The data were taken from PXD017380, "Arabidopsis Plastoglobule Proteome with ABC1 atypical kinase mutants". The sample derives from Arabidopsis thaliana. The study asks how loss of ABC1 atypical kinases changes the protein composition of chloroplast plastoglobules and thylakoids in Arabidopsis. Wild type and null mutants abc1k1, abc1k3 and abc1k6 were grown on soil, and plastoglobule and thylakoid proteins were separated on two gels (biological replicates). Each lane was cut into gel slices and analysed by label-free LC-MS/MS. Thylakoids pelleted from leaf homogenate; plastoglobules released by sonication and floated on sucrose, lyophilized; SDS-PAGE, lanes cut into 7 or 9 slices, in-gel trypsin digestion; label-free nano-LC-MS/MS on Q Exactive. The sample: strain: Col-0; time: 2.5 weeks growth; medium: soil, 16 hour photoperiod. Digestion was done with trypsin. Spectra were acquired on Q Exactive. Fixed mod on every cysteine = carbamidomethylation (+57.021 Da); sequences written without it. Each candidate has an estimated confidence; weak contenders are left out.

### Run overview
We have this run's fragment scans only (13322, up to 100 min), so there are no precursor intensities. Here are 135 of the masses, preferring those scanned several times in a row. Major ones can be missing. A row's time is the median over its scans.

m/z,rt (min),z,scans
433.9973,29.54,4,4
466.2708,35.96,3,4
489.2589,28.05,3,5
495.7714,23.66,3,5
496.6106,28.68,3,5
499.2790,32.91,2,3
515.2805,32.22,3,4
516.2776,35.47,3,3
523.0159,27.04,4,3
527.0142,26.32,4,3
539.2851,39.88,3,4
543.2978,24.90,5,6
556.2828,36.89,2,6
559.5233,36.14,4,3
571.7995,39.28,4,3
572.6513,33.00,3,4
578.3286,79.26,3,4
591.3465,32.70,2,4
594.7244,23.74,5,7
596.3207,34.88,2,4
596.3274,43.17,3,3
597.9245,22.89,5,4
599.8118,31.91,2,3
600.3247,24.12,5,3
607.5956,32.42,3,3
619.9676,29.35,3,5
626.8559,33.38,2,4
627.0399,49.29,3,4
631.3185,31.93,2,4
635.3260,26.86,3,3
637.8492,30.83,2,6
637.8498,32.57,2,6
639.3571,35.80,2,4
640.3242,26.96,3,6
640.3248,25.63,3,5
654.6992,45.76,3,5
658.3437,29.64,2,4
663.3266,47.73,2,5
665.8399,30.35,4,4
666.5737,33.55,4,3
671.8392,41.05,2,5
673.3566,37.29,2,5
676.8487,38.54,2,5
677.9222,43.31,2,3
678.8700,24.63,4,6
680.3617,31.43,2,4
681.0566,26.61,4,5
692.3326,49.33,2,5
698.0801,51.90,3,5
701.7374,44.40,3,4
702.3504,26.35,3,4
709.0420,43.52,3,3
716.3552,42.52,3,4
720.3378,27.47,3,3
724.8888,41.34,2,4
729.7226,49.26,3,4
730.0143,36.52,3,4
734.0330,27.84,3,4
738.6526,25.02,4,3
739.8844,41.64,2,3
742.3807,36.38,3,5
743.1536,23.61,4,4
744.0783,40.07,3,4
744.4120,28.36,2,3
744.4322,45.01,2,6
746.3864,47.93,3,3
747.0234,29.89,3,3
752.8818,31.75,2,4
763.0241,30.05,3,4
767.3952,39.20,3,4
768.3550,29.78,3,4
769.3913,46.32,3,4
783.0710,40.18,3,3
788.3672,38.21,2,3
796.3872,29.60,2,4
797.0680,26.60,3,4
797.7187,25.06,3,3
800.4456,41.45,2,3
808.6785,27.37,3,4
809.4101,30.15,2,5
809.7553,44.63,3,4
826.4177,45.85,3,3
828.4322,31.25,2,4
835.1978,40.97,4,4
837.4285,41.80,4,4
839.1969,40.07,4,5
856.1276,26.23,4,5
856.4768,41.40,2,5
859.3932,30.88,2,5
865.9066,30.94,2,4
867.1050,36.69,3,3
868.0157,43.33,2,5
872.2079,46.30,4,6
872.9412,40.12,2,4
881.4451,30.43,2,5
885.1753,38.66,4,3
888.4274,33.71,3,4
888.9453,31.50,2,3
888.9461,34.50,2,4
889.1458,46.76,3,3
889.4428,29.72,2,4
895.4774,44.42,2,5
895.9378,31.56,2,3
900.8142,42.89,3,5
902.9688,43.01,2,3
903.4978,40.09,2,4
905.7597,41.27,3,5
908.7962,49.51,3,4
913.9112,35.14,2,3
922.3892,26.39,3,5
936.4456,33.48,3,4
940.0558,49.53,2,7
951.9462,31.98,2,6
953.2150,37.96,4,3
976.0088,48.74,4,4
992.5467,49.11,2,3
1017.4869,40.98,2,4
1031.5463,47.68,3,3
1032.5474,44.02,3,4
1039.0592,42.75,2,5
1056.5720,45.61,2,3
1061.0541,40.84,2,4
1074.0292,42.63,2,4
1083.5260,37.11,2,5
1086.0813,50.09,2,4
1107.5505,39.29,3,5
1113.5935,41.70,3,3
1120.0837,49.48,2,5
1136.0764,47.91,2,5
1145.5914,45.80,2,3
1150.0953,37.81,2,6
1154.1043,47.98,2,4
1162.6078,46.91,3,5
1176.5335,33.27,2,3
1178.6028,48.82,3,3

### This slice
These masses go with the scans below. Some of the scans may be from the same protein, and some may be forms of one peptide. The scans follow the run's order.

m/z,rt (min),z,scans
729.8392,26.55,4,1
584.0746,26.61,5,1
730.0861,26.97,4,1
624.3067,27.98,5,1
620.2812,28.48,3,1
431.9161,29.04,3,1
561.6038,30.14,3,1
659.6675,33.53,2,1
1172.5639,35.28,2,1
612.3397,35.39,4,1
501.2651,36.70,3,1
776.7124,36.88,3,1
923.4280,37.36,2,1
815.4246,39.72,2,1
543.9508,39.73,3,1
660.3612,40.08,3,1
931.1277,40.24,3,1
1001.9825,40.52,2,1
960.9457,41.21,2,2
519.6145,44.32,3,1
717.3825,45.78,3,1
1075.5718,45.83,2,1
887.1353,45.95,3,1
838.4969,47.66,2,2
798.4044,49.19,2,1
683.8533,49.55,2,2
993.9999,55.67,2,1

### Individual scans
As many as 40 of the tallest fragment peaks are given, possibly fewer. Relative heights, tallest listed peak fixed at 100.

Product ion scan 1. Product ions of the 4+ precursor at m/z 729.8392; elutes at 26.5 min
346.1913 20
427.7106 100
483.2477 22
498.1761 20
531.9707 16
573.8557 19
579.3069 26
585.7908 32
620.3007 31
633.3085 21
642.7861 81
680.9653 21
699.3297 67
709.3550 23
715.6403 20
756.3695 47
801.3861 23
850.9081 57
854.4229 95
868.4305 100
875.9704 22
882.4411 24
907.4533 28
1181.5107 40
Putative peptide: INSETASGEYEPQIINGSGDPHHHGGGR (prob. 60%)
Matched peaks: 868.4305 [y17^2], 427.7106 [y8^2], 854.4229 [y8], 642.7861 [y13^2], 699.3297 [y14^2], 1181.5107 [b11], 620.3007 [y6], 483.2477 [y5], 346.1913 [y4]

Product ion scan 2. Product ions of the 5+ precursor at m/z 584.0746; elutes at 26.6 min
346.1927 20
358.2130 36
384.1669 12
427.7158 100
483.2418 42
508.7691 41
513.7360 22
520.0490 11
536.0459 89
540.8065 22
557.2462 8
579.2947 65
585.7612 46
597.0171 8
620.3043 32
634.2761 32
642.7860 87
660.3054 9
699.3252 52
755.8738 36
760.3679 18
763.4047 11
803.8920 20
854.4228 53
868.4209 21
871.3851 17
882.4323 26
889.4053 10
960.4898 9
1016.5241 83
Putative peptide: INSETASGEYEPQIINGSGDPHHHGGGR (prob. 90%)
Matched peaks: 427.7158 [y8^2], 642.7860 [y13^2], 579.2947 [y17^3], 854.4228 [y8], 699.3252 [y14^2], 585.7612 [y12^2], 483.2418 [y5], 755.8738 [y15^2], 620.3043 [y6], 634.2761 [y13-NH3^2], 513.7360 [y10^2], 868.4209 [y17^2], 871.3851 [b9-H2O], 889.4053 [b9], 557.2462 [y11^2]

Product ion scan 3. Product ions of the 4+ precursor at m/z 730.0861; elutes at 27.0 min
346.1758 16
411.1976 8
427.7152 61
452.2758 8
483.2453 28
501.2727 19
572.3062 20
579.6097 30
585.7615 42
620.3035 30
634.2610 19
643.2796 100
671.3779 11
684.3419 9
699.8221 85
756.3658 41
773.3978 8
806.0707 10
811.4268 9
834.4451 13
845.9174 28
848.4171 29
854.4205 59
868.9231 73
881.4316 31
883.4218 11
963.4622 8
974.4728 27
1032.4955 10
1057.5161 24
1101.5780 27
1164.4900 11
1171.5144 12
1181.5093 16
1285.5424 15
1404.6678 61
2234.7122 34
Relative to scan 2, the neutral mass is about 0.98 Da heavier. Shared peaks include that scan's y5, y6, y8, y8^2 and y12^2. Moved by the same mass, divided by the ion's charge: scan 2's y13^2 to 643.2796, y14^2 to 699.8221, y15^2 to 756.3658, y17^2 to 868.9231, y17^3 to 579.6097.
Putative peptide: INSETASGEYEPQIIN(deam)GSGDPHHHGGGR (prob. 85%)
Matched peaks: 643.2796 [y13^2], 699.8221 [y14^2], 868.9231 [y17^2], 427.7152 [y8^2], 854.4205 [y8], 585.7615 [y12^2], 756.3658 [y15^2], 620.3035 [y6], 579.6097 [y17^3], 483.2453 [y5], 1181.5093 [b11], 1285.5424 [y13], 1164.4900 [b11-NH3]

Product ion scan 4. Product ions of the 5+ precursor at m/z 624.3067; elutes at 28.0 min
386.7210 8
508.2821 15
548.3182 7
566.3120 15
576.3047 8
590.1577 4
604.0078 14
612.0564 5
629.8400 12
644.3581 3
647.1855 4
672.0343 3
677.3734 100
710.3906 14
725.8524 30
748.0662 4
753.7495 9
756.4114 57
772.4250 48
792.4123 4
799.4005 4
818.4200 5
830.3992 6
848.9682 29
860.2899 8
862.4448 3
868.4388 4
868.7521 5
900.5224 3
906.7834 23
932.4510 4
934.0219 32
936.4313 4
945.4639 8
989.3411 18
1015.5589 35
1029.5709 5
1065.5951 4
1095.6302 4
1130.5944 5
Putative peptide: NVADDDDDEVYGLGKPQKEEKPVDAATAK (prob. 90%)
Matched peaks: 677.3734 [y19^3], 756.4114 [y14^2], 772.4250 [y8], 1015.5589 [y19^2], 934.0219 [y18^2], 848.9682 [y16^2], 906.7834 [y25^3], 989.3411 [b9], 566.3120 [y16^3], 710.3906 [y20^3], 604.0078 [y17^3], 386.7210 [y8^2], 860.2899 [b8], 576.3047 [y6], 1029.5709 [y10], 868.4388 [y24^3], 900.5224 [y9]

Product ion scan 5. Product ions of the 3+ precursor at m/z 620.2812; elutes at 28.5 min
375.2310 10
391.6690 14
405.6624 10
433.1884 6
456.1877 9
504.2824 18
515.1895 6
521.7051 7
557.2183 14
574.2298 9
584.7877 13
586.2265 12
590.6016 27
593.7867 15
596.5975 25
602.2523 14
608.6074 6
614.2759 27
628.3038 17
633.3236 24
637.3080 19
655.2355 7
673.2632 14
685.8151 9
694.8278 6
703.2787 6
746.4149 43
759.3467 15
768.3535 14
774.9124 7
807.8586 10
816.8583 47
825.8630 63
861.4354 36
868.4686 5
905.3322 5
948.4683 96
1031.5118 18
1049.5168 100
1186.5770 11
Putative peptide: AHDFDSHTSDLEEISR (prob. 99%)
Matched peaks: 1049.5168 [y9], 948.4683 [y8], 825.8630 [y14^2], 816.8583 [y14-H2O^2], 746.4149 [y6], 861.4354 [y7], 614.2759 [precursor-H2O^3], 633.3236 [y5], 637.3080 [y11^2], 504.2824 [y4], 1031.5118 [y9-H2O], 628.3038 [y11-H2O^2], 593.7867 [y10^2], 759.3467 [y13-H2O^2], 768.3535 [y13^2], 673.2632 [b6], 557.2183 [b10^2], 584.7877 [y10-H2O^2], 586.2265 [b5], 1186.5770 [y10], 405.6624 [b7^2], 375.2310 [y3], 456.1877 [b8^2], 685.8151 [y12-H2O^2], 515.1895 [HDFD internal], 694.8278 [y12^2]

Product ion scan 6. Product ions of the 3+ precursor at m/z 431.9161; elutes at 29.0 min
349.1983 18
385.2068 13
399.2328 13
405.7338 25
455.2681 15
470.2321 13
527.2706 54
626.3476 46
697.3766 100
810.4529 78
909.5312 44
Putative peptide: VDAVVLAVGHSAR (prob. 90%)
Matched peaks: 697.3766 [y7], 810.4529 [y8], 527.2706 [y5], 909.5312 [y9], 405.7338 [y8^2], 455.2681 [y9^2], 385.2068 [b4]

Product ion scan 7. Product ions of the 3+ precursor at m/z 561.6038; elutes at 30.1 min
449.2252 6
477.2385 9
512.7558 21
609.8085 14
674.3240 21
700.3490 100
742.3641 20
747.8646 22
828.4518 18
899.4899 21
Putative peptide: TSFEEW(kyn)AKPGHFSR (prob. 40%)
Matched peaks: 747.8646 [y12^2], 899.4899 [y8], 674.3240 [y11^2], 828.4518 [y7], 609.8085 [y10^2]

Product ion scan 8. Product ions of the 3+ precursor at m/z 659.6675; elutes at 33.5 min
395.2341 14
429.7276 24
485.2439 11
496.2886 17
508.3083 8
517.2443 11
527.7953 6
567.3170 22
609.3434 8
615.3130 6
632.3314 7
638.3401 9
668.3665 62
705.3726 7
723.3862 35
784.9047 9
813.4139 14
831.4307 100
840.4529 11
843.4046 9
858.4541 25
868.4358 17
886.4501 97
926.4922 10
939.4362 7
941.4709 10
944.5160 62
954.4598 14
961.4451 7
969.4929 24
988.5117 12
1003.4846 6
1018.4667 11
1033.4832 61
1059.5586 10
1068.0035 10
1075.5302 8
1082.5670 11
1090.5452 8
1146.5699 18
Putative peptide: GVLHTTGGYM(ox)IYTATTFK (prob. 90%)
Matched peaks: 831.4307 [y7], 886.4501 [b9], 668.3665 [y6], 944.5160 [y8], 1033.4832 [b10], 723.3862 [b8], 858.4541 [a9], 969.4929 [b10-CH4SO], 567.3170 [y5], 1146.5699 [b11], 868.4358 [b9-H2O], 813.4139 [y7-H2O], 395.2341 [y3], 1082.5670 [b11-CH4SO], 517.2443 [b10^2], 638.3401 [precursor-CH4SO^3], 609.3434 [b6], 705.3726 [b8-H2O]

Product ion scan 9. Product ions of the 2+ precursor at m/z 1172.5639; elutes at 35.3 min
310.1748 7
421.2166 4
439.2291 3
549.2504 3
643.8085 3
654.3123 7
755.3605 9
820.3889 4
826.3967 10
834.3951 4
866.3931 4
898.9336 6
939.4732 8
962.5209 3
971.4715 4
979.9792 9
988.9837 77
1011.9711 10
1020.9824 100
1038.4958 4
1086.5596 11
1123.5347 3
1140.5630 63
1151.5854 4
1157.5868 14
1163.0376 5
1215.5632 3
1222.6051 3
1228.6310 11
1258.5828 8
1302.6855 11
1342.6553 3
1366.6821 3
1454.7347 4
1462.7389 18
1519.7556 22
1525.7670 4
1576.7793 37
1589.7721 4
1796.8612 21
Putative peptide: FGVPM(ox)GYGGPHAAFLATSQEYK (prob. 99%)
Matched peaks: 1020.9824 [y19^2], 988.9837 [y19-CH4SO^2], 1140.5630 [y10-NH3], 1576.7793 [y15], 1519.7556 [y14], 1796.8612 [y17], 1462.7389 [y13], 1157.5868 [y10], 1086.5596 [y9], 1228.6310 [y11], 1011.9711 [y19-H2O^2], 826.3967 [y7], 755.3605 [y6], 1258.5828 [b13], 939.4732 [y8], 310.1748 [y2], 654.3123 [y5], 898.9336 [y17^2], 1589.7721 [b16], 1525.7670 [b16-CH4SO], 1454.7347 [b15-CH4SO], 1123.5347 [b12-CH4SO]

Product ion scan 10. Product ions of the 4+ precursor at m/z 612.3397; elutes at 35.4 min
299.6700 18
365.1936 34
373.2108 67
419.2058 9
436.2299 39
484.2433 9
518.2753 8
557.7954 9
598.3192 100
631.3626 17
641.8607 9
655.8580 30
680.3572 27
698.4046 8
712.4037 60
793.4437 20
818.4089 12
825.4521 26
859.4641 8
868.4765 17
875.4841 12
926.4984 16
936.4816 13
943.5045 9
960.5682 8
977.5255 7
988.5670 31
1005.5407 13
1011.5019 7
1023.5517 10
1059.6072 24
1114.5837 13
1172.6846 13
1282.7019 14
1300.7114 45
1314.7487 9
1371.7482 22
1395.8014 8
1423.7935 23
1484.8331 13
Putative peptide: NHLAPFLPSHPVIPTGGIPQPEK (prob. 99%)
Matched peaks: 598.3192 [y5], 373.2108 [y3], 712.4037 [b13^2], 436.2299 [b4], 365.1936 [b3], 655.8580 [b12^2], 680.3572 [b6], 825.4521 [y8], 1423.7935 [b13], 793.4437 [b7], 631.3626 [PSHPVI internal], 868.4765 [b17^2], 926.4984 [y9], 1114.5837 [b10], 1005.5407 [y10-H2O], 875.4841 [y17-NH3^2], 1023.5517 [y10], 419.2058 [b4-NH3], 557.7954 [b10^2], 1314.7487 [y13-H2O], 484.2433 [y4-NH3], 859.4641 [b17-H2O^2], 518.2753 [PSHPV internal], 1395.8014 [a13], 977.5255 [b9]

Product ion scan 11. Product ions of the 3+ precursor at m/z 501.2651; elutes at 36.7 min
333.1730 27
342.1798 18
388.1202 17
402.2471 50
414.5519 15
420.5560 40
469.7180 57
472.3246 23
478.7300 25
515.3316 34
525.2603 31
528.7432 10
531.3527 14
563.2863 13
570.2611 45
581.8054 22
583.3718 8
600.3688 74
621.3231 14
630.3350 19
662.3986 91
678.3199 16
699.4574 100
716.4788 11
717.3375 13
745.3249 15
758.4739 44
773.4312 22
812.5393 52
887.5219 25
Putative peptide: EIPLPHEFILNR plus an aluminium ion in place of three protons (+23.958 Da), site not determined (prob. 90%)
Matched peaks: 662.3986 [y5], 402.2471 [y3], 420.5560 [y10^3], 515.3316 [y4], 525.2603 [y8^2], 581.8054 [y9^2], 630.3350 [y10^2], 388.1202 [PHE(al) internal], 745.3249 [PLPHE(al)F internal], 621.3231 [y10-H2O^2]

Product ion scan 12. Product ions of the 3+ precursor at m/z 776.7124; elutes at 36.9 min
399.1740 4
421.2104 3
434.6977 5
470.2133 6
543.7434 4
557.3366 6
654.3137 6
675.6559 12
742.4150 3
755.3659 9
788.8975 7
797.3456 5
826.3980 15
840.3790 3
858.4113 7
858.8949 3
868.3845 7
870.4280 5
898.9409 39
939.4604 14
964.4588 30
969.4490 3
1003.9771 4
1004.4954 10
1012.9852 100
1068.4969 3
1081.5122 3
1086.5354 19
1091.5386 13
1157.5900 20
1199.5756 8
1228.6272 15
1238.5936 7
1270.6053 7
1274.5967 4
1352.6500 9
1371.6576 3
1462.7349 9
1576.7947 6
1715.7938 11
Relative to scan 9, this peptide measures about 16.00 Da lighter. Recurring here: scan 9's y5, y6, y7, y10, y11, y13, y15 and y17^2. Shifted by that mass, divided by the ion's charge: scan 9's y19^2 to 1012.9852.
Putative peptide: FGVPMGYGGPHAAFLATSQEYK (prob. 99%)
Matched peaks: 1012.9852 [y19^2], 898.9409 [y17^2], 964.4588 [y18^2], 1157.5900 [y10], 1228.6272 [y11], 826.3980 [y7], 675.6559 [y19^3], 755.3659 [y6], 1462.7349 [y13], 788.8975 [y15^2], 1576.7947 [y15], 654.3137 [y5], 870.4280 [y16^2], 1003.9771 [y19-H2O^2], 421.2104 [y3-H2O]
Probable co-eluting peptide: VVNFSFDGQPAELK, charge 2, m/z 775.90; its peaks: 557.3366 [y5], 742.4150 [y7], 1091.5386 [y10], 1352.6500 [y12]

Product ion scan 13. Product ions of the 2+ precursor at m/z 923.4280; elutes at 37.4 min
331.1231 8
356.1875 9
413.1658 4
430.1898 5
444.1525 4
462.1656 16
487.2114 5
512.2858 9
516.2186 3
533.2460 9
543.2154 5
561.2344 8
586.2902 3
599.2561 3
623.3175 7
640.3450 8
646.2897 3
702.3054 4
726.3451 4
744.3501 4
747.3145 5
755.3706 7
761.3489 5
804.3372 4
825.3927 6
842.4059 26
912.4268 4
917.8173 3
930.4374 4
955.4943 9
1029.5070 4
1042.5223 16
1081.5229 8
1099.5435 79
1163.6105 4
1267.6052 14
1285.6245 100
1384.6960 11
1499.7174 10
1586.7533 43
Putative peptide: MQSDVWGSISDQGVVTH (prob. 99%)
Matched peaks: 1285.6245 [y12], 1099.5435 [y11], 1586.7533 [y15], 842.4059 [y8], 462.1656 [b4], 1042.5223 [y10], 1267.6052 [y12-H2O], 1384.6960 [y13], 1499.7174 [y14], 955.4943 [y9], 512.2858 [y5], 640.3450 [y6], 561.2344 [b5], 1081.5229 [y11-H2O], 623.3175 [y6-NH3], 755.3706 [y7], 747.3145 [b6], 444.1525 [b4-H2O], 804.3372 [b7]

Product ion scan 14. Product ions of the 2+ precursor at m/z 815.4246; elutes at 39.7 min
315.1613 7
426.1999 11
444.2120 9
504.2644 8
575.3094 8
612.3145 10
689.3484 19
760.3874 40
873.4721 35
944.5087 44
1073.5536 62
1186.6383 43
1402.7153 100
Putative peptide: NISELEALANAEVEK (prob. 99%)
Matched peaks: 1402.7153 [y13], 1073.5536 [y10], 944.5087 [y9], 1186.6383 [y11], 760.3874 [y7], 873.4721 [y8], 689.3484 [y6], 426.1999 [b4-H2O], 444.2120 [b4], 575.3094 [y5], 504.2644 [y4]

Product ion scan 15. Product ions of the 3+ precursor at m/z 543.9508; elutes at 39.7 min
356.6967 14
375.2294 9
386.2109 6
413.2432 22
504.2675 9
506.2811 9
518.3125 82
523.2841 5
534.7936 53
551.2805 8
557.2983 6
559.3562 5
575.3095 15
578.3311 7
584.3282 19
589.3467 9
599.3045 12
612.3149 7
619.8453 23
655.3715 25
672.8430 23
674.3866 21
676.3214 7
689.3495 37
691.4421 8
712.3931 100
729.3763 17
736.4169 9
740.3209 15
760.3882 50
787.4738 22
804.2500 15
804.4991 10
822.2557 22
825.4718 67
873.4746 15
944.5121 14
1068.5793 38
Same neutral mass as scan 14, at another charge and at about the same time. Recurring here: scan 14's y4, y5, y6, y7, y8 and y9.
Putative peptide: NISELEALANAEVEK (prob. 99%)
Matched peaks: 760.3882 [y7], 689.3495 [y6], 575.3095 [y5], 873.4746 [y8], 944.5121 [y9], 375.2294 [y3], 504.2675 [y4], 557.2983 [b5]

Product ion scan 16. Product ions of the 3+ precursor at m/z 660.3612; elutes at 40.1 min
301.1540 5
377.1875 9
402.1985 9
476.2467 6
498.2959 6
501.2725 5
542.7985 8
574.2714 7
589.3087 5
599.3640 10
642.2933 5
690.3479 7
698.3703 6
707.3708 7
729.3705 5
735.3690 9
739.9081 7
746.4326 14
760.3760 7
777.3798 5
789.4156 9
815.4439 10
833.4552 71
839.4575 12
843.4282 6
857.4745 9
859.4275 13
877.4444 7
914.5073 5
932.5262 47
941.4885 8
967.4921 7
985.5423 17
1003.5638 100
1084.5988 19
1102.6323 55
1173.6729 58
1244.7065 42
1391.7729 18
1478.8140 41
Putative peptide: VTSNVSFAAVAVSFTHTIK (prob. 99%)
Matched peaks: 1003.5638 [y9], 833.4552 [y7], 1173.6729 [y11], 1102.6323 [y10], 932.5262 [y8], 1244.7065 [y12], 1478.8140 [y14], 1391.7729 [y13], 985.5423 [y9-H2O], 746.4326 [y6], 859.4275 [b9-H2O], 599.3640 [y5], 815.4439 [y7-H2O], 402.1985 [b4], 735.3690 [b7], 877.4444 [b9], 739.9081 [y14^2], 301.1540 [SNV internal], 501.2725 [b5], 914.5073 [y8-H2O]

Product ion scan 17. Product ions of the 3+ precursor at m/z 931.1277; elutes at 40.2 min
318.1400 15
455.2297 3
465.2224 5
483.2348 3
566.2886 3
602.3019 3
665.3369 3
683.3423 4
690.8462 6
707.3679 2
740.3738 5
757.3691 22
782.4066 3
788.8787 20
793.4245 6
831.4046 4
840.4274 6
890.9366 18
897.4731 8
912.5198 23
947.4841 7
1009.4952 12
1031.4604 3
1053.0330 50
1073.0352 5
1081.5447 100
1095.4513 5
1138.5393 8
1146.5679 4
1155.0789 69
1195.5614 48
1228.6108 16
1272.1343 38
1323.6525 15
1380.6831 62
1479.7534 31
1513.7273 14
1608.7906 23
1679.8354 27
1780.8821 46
Putative peptide: FTSFFGPNITAEVGKGESENLYEVR (prob. 99%)
Matched peaks: 1081.5447 [y20^2], 1155.0789 [y21^2], 1380.6831 [y12], 1053.0330 [y19^2], 1195.5614 [y10], 1780.8821 [y16], 1272.1343 [y23^2], 1479.7534 [y13], 1679.8354 [y15], 1608.7906 [y14], 890.9366 [y16^2], 1228.6108 [y22^2], 318.1400 [b3-H2O], 1323.6525 [y11], 1009.4952 [y8], 1138.5393 [y9], 947.4841 [y17^2], 840.4274 [y15^2], 793.4245 [y6], 690.8462 [y12^2], 740.3738 [y13^2], 1073.0352 [y20-NH3^2], 465.2224 [b4-H2O], 1146.5679 [y21-NH3^2], 831.4046 [y15-H2O^2], 566.2886 [y4]

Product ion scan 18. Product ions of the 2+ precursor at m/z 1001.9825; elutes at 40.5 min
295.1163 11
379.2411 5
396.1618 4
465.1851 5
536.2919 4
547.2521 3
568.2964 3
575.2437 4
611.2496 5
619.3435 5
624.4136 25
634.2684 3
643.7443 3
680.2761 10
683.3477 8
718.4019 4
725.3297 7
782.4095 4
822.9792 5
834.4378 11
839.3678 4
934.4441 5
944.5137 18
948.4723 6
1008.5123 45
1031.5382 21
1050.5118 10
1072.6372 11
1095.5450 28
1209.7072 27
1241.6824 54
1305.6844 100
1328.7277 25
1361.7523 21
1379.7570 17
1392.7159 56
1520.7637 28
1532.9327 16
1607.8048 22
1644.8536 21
Putative peptide: FM(ox)TSGASPLSPEVM(ox)EFLK (prob. 99%)
Matched peaks: 1305.6844 [y11], 1392.7159 [y12], 1241.6824 [y11-CH4SO], 1008.5123 [y8], 1095.5450 [y9], 1520.7637 [y14], 1607.8048 [y15], 1644.8536 [y16-CH4SO], 944.5137 [y8-CH4SO], 295.1163 [b2], 680.2761 [b7-H2O], 683.3477 [y5], 611.2496 [b6], 465.1851 [b4-H2O], 396.1618 [b3], 782.4095 [y6], 547.2521 [b6-CH4SO]

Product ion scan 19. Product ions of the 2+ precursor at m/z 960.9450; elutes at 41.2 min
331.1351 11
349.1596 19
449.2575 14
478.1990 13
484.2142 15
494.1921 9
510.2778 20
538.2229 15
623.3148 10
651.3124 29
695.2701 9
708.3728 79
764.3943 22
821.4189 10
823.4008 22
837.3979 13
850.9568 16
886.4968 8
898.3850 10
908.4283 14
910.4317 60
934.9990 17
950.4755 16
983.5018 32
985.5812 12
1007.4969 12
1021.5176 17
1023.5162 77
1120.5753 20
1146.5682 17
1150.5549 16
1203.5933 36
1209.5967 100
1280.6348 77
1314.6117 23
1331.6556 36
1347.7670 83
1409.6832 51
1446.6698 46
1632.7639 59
Putative peptide: FSNYEAWLSDPTHIGPS (prob. 99%)
Matched peaks: 1209.5967 [y11], 708.3728 [y7], 1023.5162 [y10], 1280.6348 [y12], 910.4317 [y9], 1409.6832 [y13], 823.4008 [y8], 908.4283 [b16^2], 449.2575 [PTHI internal], 478.1990 [NYEA internal], 898.3850 [b7], 494.1921 [SNYE internal], 695.2701 [b6-NH3]

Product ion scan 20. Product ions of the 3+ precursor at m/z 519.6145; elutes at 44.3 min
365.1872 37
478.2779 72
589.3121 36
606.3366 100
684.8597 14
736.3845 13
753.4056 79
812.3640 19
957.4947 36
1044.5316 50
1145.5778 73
Putative peptide: GIQITSGFFQIW(kyn)R (prob. 90%)
Matched peaks: 606.3366 [y4], 753.4056 [y5], 1145.5778 [y9], 478.2779 [y3], 1044.5316 [y8], 589.3121 [y4-NH3], 957.4947 [y7], 684.8597 [y11-H2O^2], 736.3845 [y5-NH3]

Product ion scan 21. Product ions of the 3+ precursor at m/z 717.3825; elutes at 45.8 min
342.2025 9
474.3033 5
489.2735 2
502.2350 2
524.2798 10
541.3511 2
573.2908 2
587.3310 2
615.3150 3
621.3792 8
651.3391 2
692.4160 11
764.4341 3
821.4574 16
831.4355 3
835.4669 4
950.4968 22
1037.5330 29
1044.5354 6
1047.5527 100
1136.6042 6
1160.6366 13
Putative peptide: VIEFPVASM(ox)LPEEAFSVIR (prob. 99%)
Matched peaks: 1047.5527 [y9], 950.4968 [y8], 821.4574 [y7], 1160.6366 [y10], 692.4160 [y6], 524.2798 [y9^2], 342.2025 [b3], 621.3792 [y5], 474.3033 [y4], 831.4355 [y15^2], 489.2735 [b4], 502.2350 [PVASM(ox) internal]

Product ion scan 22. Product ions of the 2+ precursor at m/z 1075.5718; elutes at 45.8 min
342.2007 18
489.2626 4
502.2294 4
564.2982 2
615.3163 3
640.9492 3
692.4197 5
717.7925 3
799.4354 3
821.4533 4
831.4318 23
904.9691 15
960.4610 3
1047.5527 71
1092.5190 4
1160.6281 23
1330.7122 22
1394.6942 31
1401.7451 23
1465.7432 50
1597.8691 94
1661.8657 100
Same neutral mass as scan 21, at another charge and at about the same time. Recurring here: scan 21's b3, b4, y6, y7, y9, y10 and y15^2.
Putative peptide: VIEFPVASM(ox)LPEEAFSVIR (prob. 90%)
Matched peaks: 1661.8657 [y15], 1597.8691 [y15-CH4SO], 1047.5527 [y9], 1465.7432 [y13], 1394.6942 [y12], 1401.7451 [y13-CH4SO], 1160.6281 [y10], 831.4318 [y15^2], 342.2007 [b3], 904.9691 [y16^2], 692.4197 [y6], 489.2626 [b4], 821.4533 [y7], 799.4354 [y15-CH4SO^2], 615.3163 [PVASM(ox)L internal]

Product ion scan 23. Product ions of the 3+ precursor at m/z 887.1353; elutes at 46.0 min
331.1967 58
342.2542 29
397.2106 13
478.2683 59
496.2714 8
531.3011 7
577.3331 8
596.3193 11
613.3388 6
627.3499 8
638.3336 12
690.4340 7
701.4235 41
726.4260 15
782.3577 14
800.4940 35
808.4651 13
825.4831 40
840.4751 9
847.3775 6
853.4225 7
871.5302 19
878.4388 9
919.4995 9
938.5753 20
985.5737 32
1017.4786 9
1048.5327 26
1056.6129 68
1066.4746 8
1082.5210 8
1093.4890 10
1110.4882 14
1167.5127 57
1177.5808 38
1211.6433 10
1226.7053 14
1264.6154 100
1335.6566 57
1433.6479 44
Putative peptide: ISQLNAVVLGESLASEENDLVFPSK (prob. 99%)
Matched peaks: 1264.6154 [y11], 478.2683 [y4], 331.1967 [y3], 1335.6566 [y12], 825.4831 [b8], 1177.5808 [y10], 1048.5327 [y9], 938.5753 [b9], 726.4260 [b7], 808.4651 [b8-NH3], 1211.6433 [b12], 919.4995 [y8], 627.3499 [b6], 577.3331 [y5], 690.4340 [y6]

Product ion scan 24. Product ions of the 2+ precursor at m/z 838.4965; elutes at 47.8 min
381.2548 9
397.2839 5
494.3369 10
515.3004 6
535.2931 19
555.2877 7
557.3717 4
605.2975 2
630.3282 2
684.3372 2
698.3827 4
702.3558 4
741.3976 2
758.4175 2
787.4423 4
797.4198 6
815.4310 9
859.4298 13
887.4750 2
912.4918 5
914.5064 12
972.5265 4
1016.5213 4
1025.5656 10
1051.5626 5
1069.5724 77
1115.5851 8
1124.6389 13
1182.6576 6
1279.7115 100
Putative peptide: VALLPIPLGTADFLVH (prob. 90%)
Matched peaks: 1279.7115 [y12], 1069.5724 [y10], 535.2931 [y10^2], 859.4298 [y8], 494.3369 [b5], 381.2548 [IPLG internal], 1182.6576 [y11], 515.3004 [y4], 397.2839 [b4], 1051.5626 [y10-H2O], 972.5265 [y9], 630.3282 [y5]

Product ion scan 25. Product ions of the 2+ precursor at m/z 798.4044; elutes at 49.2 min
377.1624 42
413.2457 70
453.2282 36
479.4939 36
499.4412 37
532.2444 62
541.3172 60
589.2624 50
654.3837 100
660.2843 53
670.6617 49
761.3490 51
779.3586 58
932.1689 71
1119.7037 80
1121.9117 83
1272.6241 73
Putative peptide: DLLAQLYPSFAEGAT (prob. 85%)
Matched peaks: 654.3837 [b6], 413.2457 [b4], 779.3586 [y8], 761.3490 [y8-H2O], 589.2624 [PSFAEG internal], 377.1624 [y4]

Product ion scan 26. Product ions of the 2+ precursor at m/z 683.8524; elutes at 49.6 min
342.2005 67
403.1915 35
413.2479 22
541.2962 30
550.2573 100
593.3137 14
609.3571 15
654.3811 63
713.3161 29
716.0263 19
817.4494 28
Putative peptide: DLLAQLYPSFAE (prob. 90%)
Matched peaks: 550.2573 [y5], 342.2005 [b3], 654.3811 [b6], 541.2962 [b5], 713.3161 [y6], 817.4494 [b7]

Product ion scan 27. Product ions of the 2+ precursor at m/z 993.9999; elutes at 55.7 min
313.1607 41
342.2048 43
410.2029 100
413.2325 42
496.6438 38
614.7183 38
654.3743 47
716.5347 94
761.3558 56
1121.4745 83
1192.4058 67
Putative peptide: DLLAQLYPSFAEGATPFF (prob. 80%)
Matched peaks: 410.2029 [y3], 654.3743 [b6], 342.2048 [b3], 413.2325 [b4], 313.1607 [y2]

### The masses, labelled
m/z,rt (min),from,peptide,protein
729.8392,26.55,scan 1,INSETASGEYEPQIINGSGDPHHHGGGR (uncertain),"Uncharacterized protein At4g30720 (Q0WVH3), if the peptide is right"
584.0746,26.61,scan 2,INSETASGEYEPQIINGSGDPHHHGGGR,Uncharacterized protein At4g30720 (Q0WVH3)
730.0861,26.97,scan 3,INSETASGEYEPQIIN(deam)GSGDPHHHGGGR,Uncharacterized protein At4g30720 (Q0WVH3)
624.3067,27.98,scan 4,NVADDDDDEVYGLGKPQKEEKPVDAATAK,PPI1
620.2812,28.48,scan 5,AHDFDSHTSDLEEISR,psaA
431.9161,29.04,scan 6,VDAVVLAVGHSAR,Uncharacterized protein At4g30720 (Q0WVH3)
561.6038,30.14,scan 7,TSFEEW(kyn)AKPGHFSR (only a guess),"psaA, if the peptide is right"
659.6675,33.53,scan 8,GVLHTTGGYM(ox)IYTATTFK,ACS
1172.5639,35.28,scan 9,FGVPM(ox)GYGGPHAAFLATSQEYK,GLDP1 (or a close relative)
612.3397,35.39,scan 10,NHLAPFLPSHPVIPTGGIPQPEK,GLDP1
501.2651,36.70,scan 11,"EIPLPHEFILNR and an aluminium ion in place of three protons (+23.958 Da), position not fixed by the fragments",psaA
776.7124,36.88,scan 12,FGVPMGYGGPHAAFLATSQEYK,GLDP1 (or a close relative)
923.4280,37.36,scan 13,MQSDVWGSISDQGVVTH,psaA
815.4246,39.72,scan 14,NISELEALANAEVEK,PPI1
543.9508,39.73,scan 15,NISELEALANAEVEK,PPI1
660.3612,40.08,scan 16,VTSNVSFAAVAVSFTHTIK,TPT
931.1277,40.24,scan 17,FTSFFGPNITAEVGKGESENLYEVR,APE1 (A0A384KYJ2)
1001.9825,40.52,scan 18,FM(ox)TSGASPLSPEVM(ox)EFLK,LACS6
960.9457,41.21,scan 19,FSNYEAWLSDPTHIGPS,psaA
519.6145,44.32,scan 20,GIQITSGFFQIW(kyn)R,psaA
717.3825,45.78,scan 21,VIEFPVASM(ox)LPEEAFSVIR,Uncharacterized protein At4g30720 (Q0WVH3)
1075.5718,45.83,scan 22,VIEFPVASM(ox)LPEEAFSVIR,Uncharacterized protein At4g30720 (Q0WVH3)
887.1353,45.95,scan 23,ISQLNAVVLGESLASEENDLVFPSK,ACS
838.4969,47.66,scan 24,VALLPIPLGTADFLVH,psaA
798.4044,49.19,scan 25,DLLAQLYPSFAEGAT,psaA
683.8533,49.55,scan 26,DLLAQLYPSFAE,psaA
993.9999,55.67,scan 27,DLLAQLYPSFAEGATPFF (uncertain),"psaA, if the peptide is right"

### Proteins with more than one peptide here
- Scans 2, 3, 6, 21 and 22: 3 peptides of Uncharacterized protein At4g30720 (Q0WVH3). These scans cover residues 115-133, 202-229 and 398-410 of its 714 residues. Scan 1 may belong here too.
- Scans 4, 14 and 15: 2 peptides of Proton pump-interactor 1 (PPI1, O23144). These scans cover residues 332-346 and 444-472 of its 612 residues.
- Scans 5, 11, 13, 19, 20, 24, 25 and 26: 8 peptides of Photosystem I P700 chlorophyll a apoprotein A1 (psaA, P56766). These scans cover residues 53-68, 95-111, 134-146, 233-259, 519-534 and 612-628 of its 750 residues. Scans 7 and 27 may belong here too.
- Scans 8 and 23: 2 peptides of Acetyl-coenzyme A synthetase, chloroplastic/glyoxysomal (ACS, B9DGD6). These scans cover residues 72-96 and 369-386 of its 743 residues.
- Scans 9, 10 and 12: 2 peptides of Glycine dehydrogenase (decarboxylating) 1, mitochondrial (GLDP1, Q94B78). These scans cover residues 340-361 and 794-816 of its 1037 residues. 1 of the peptides could also come from a close relative.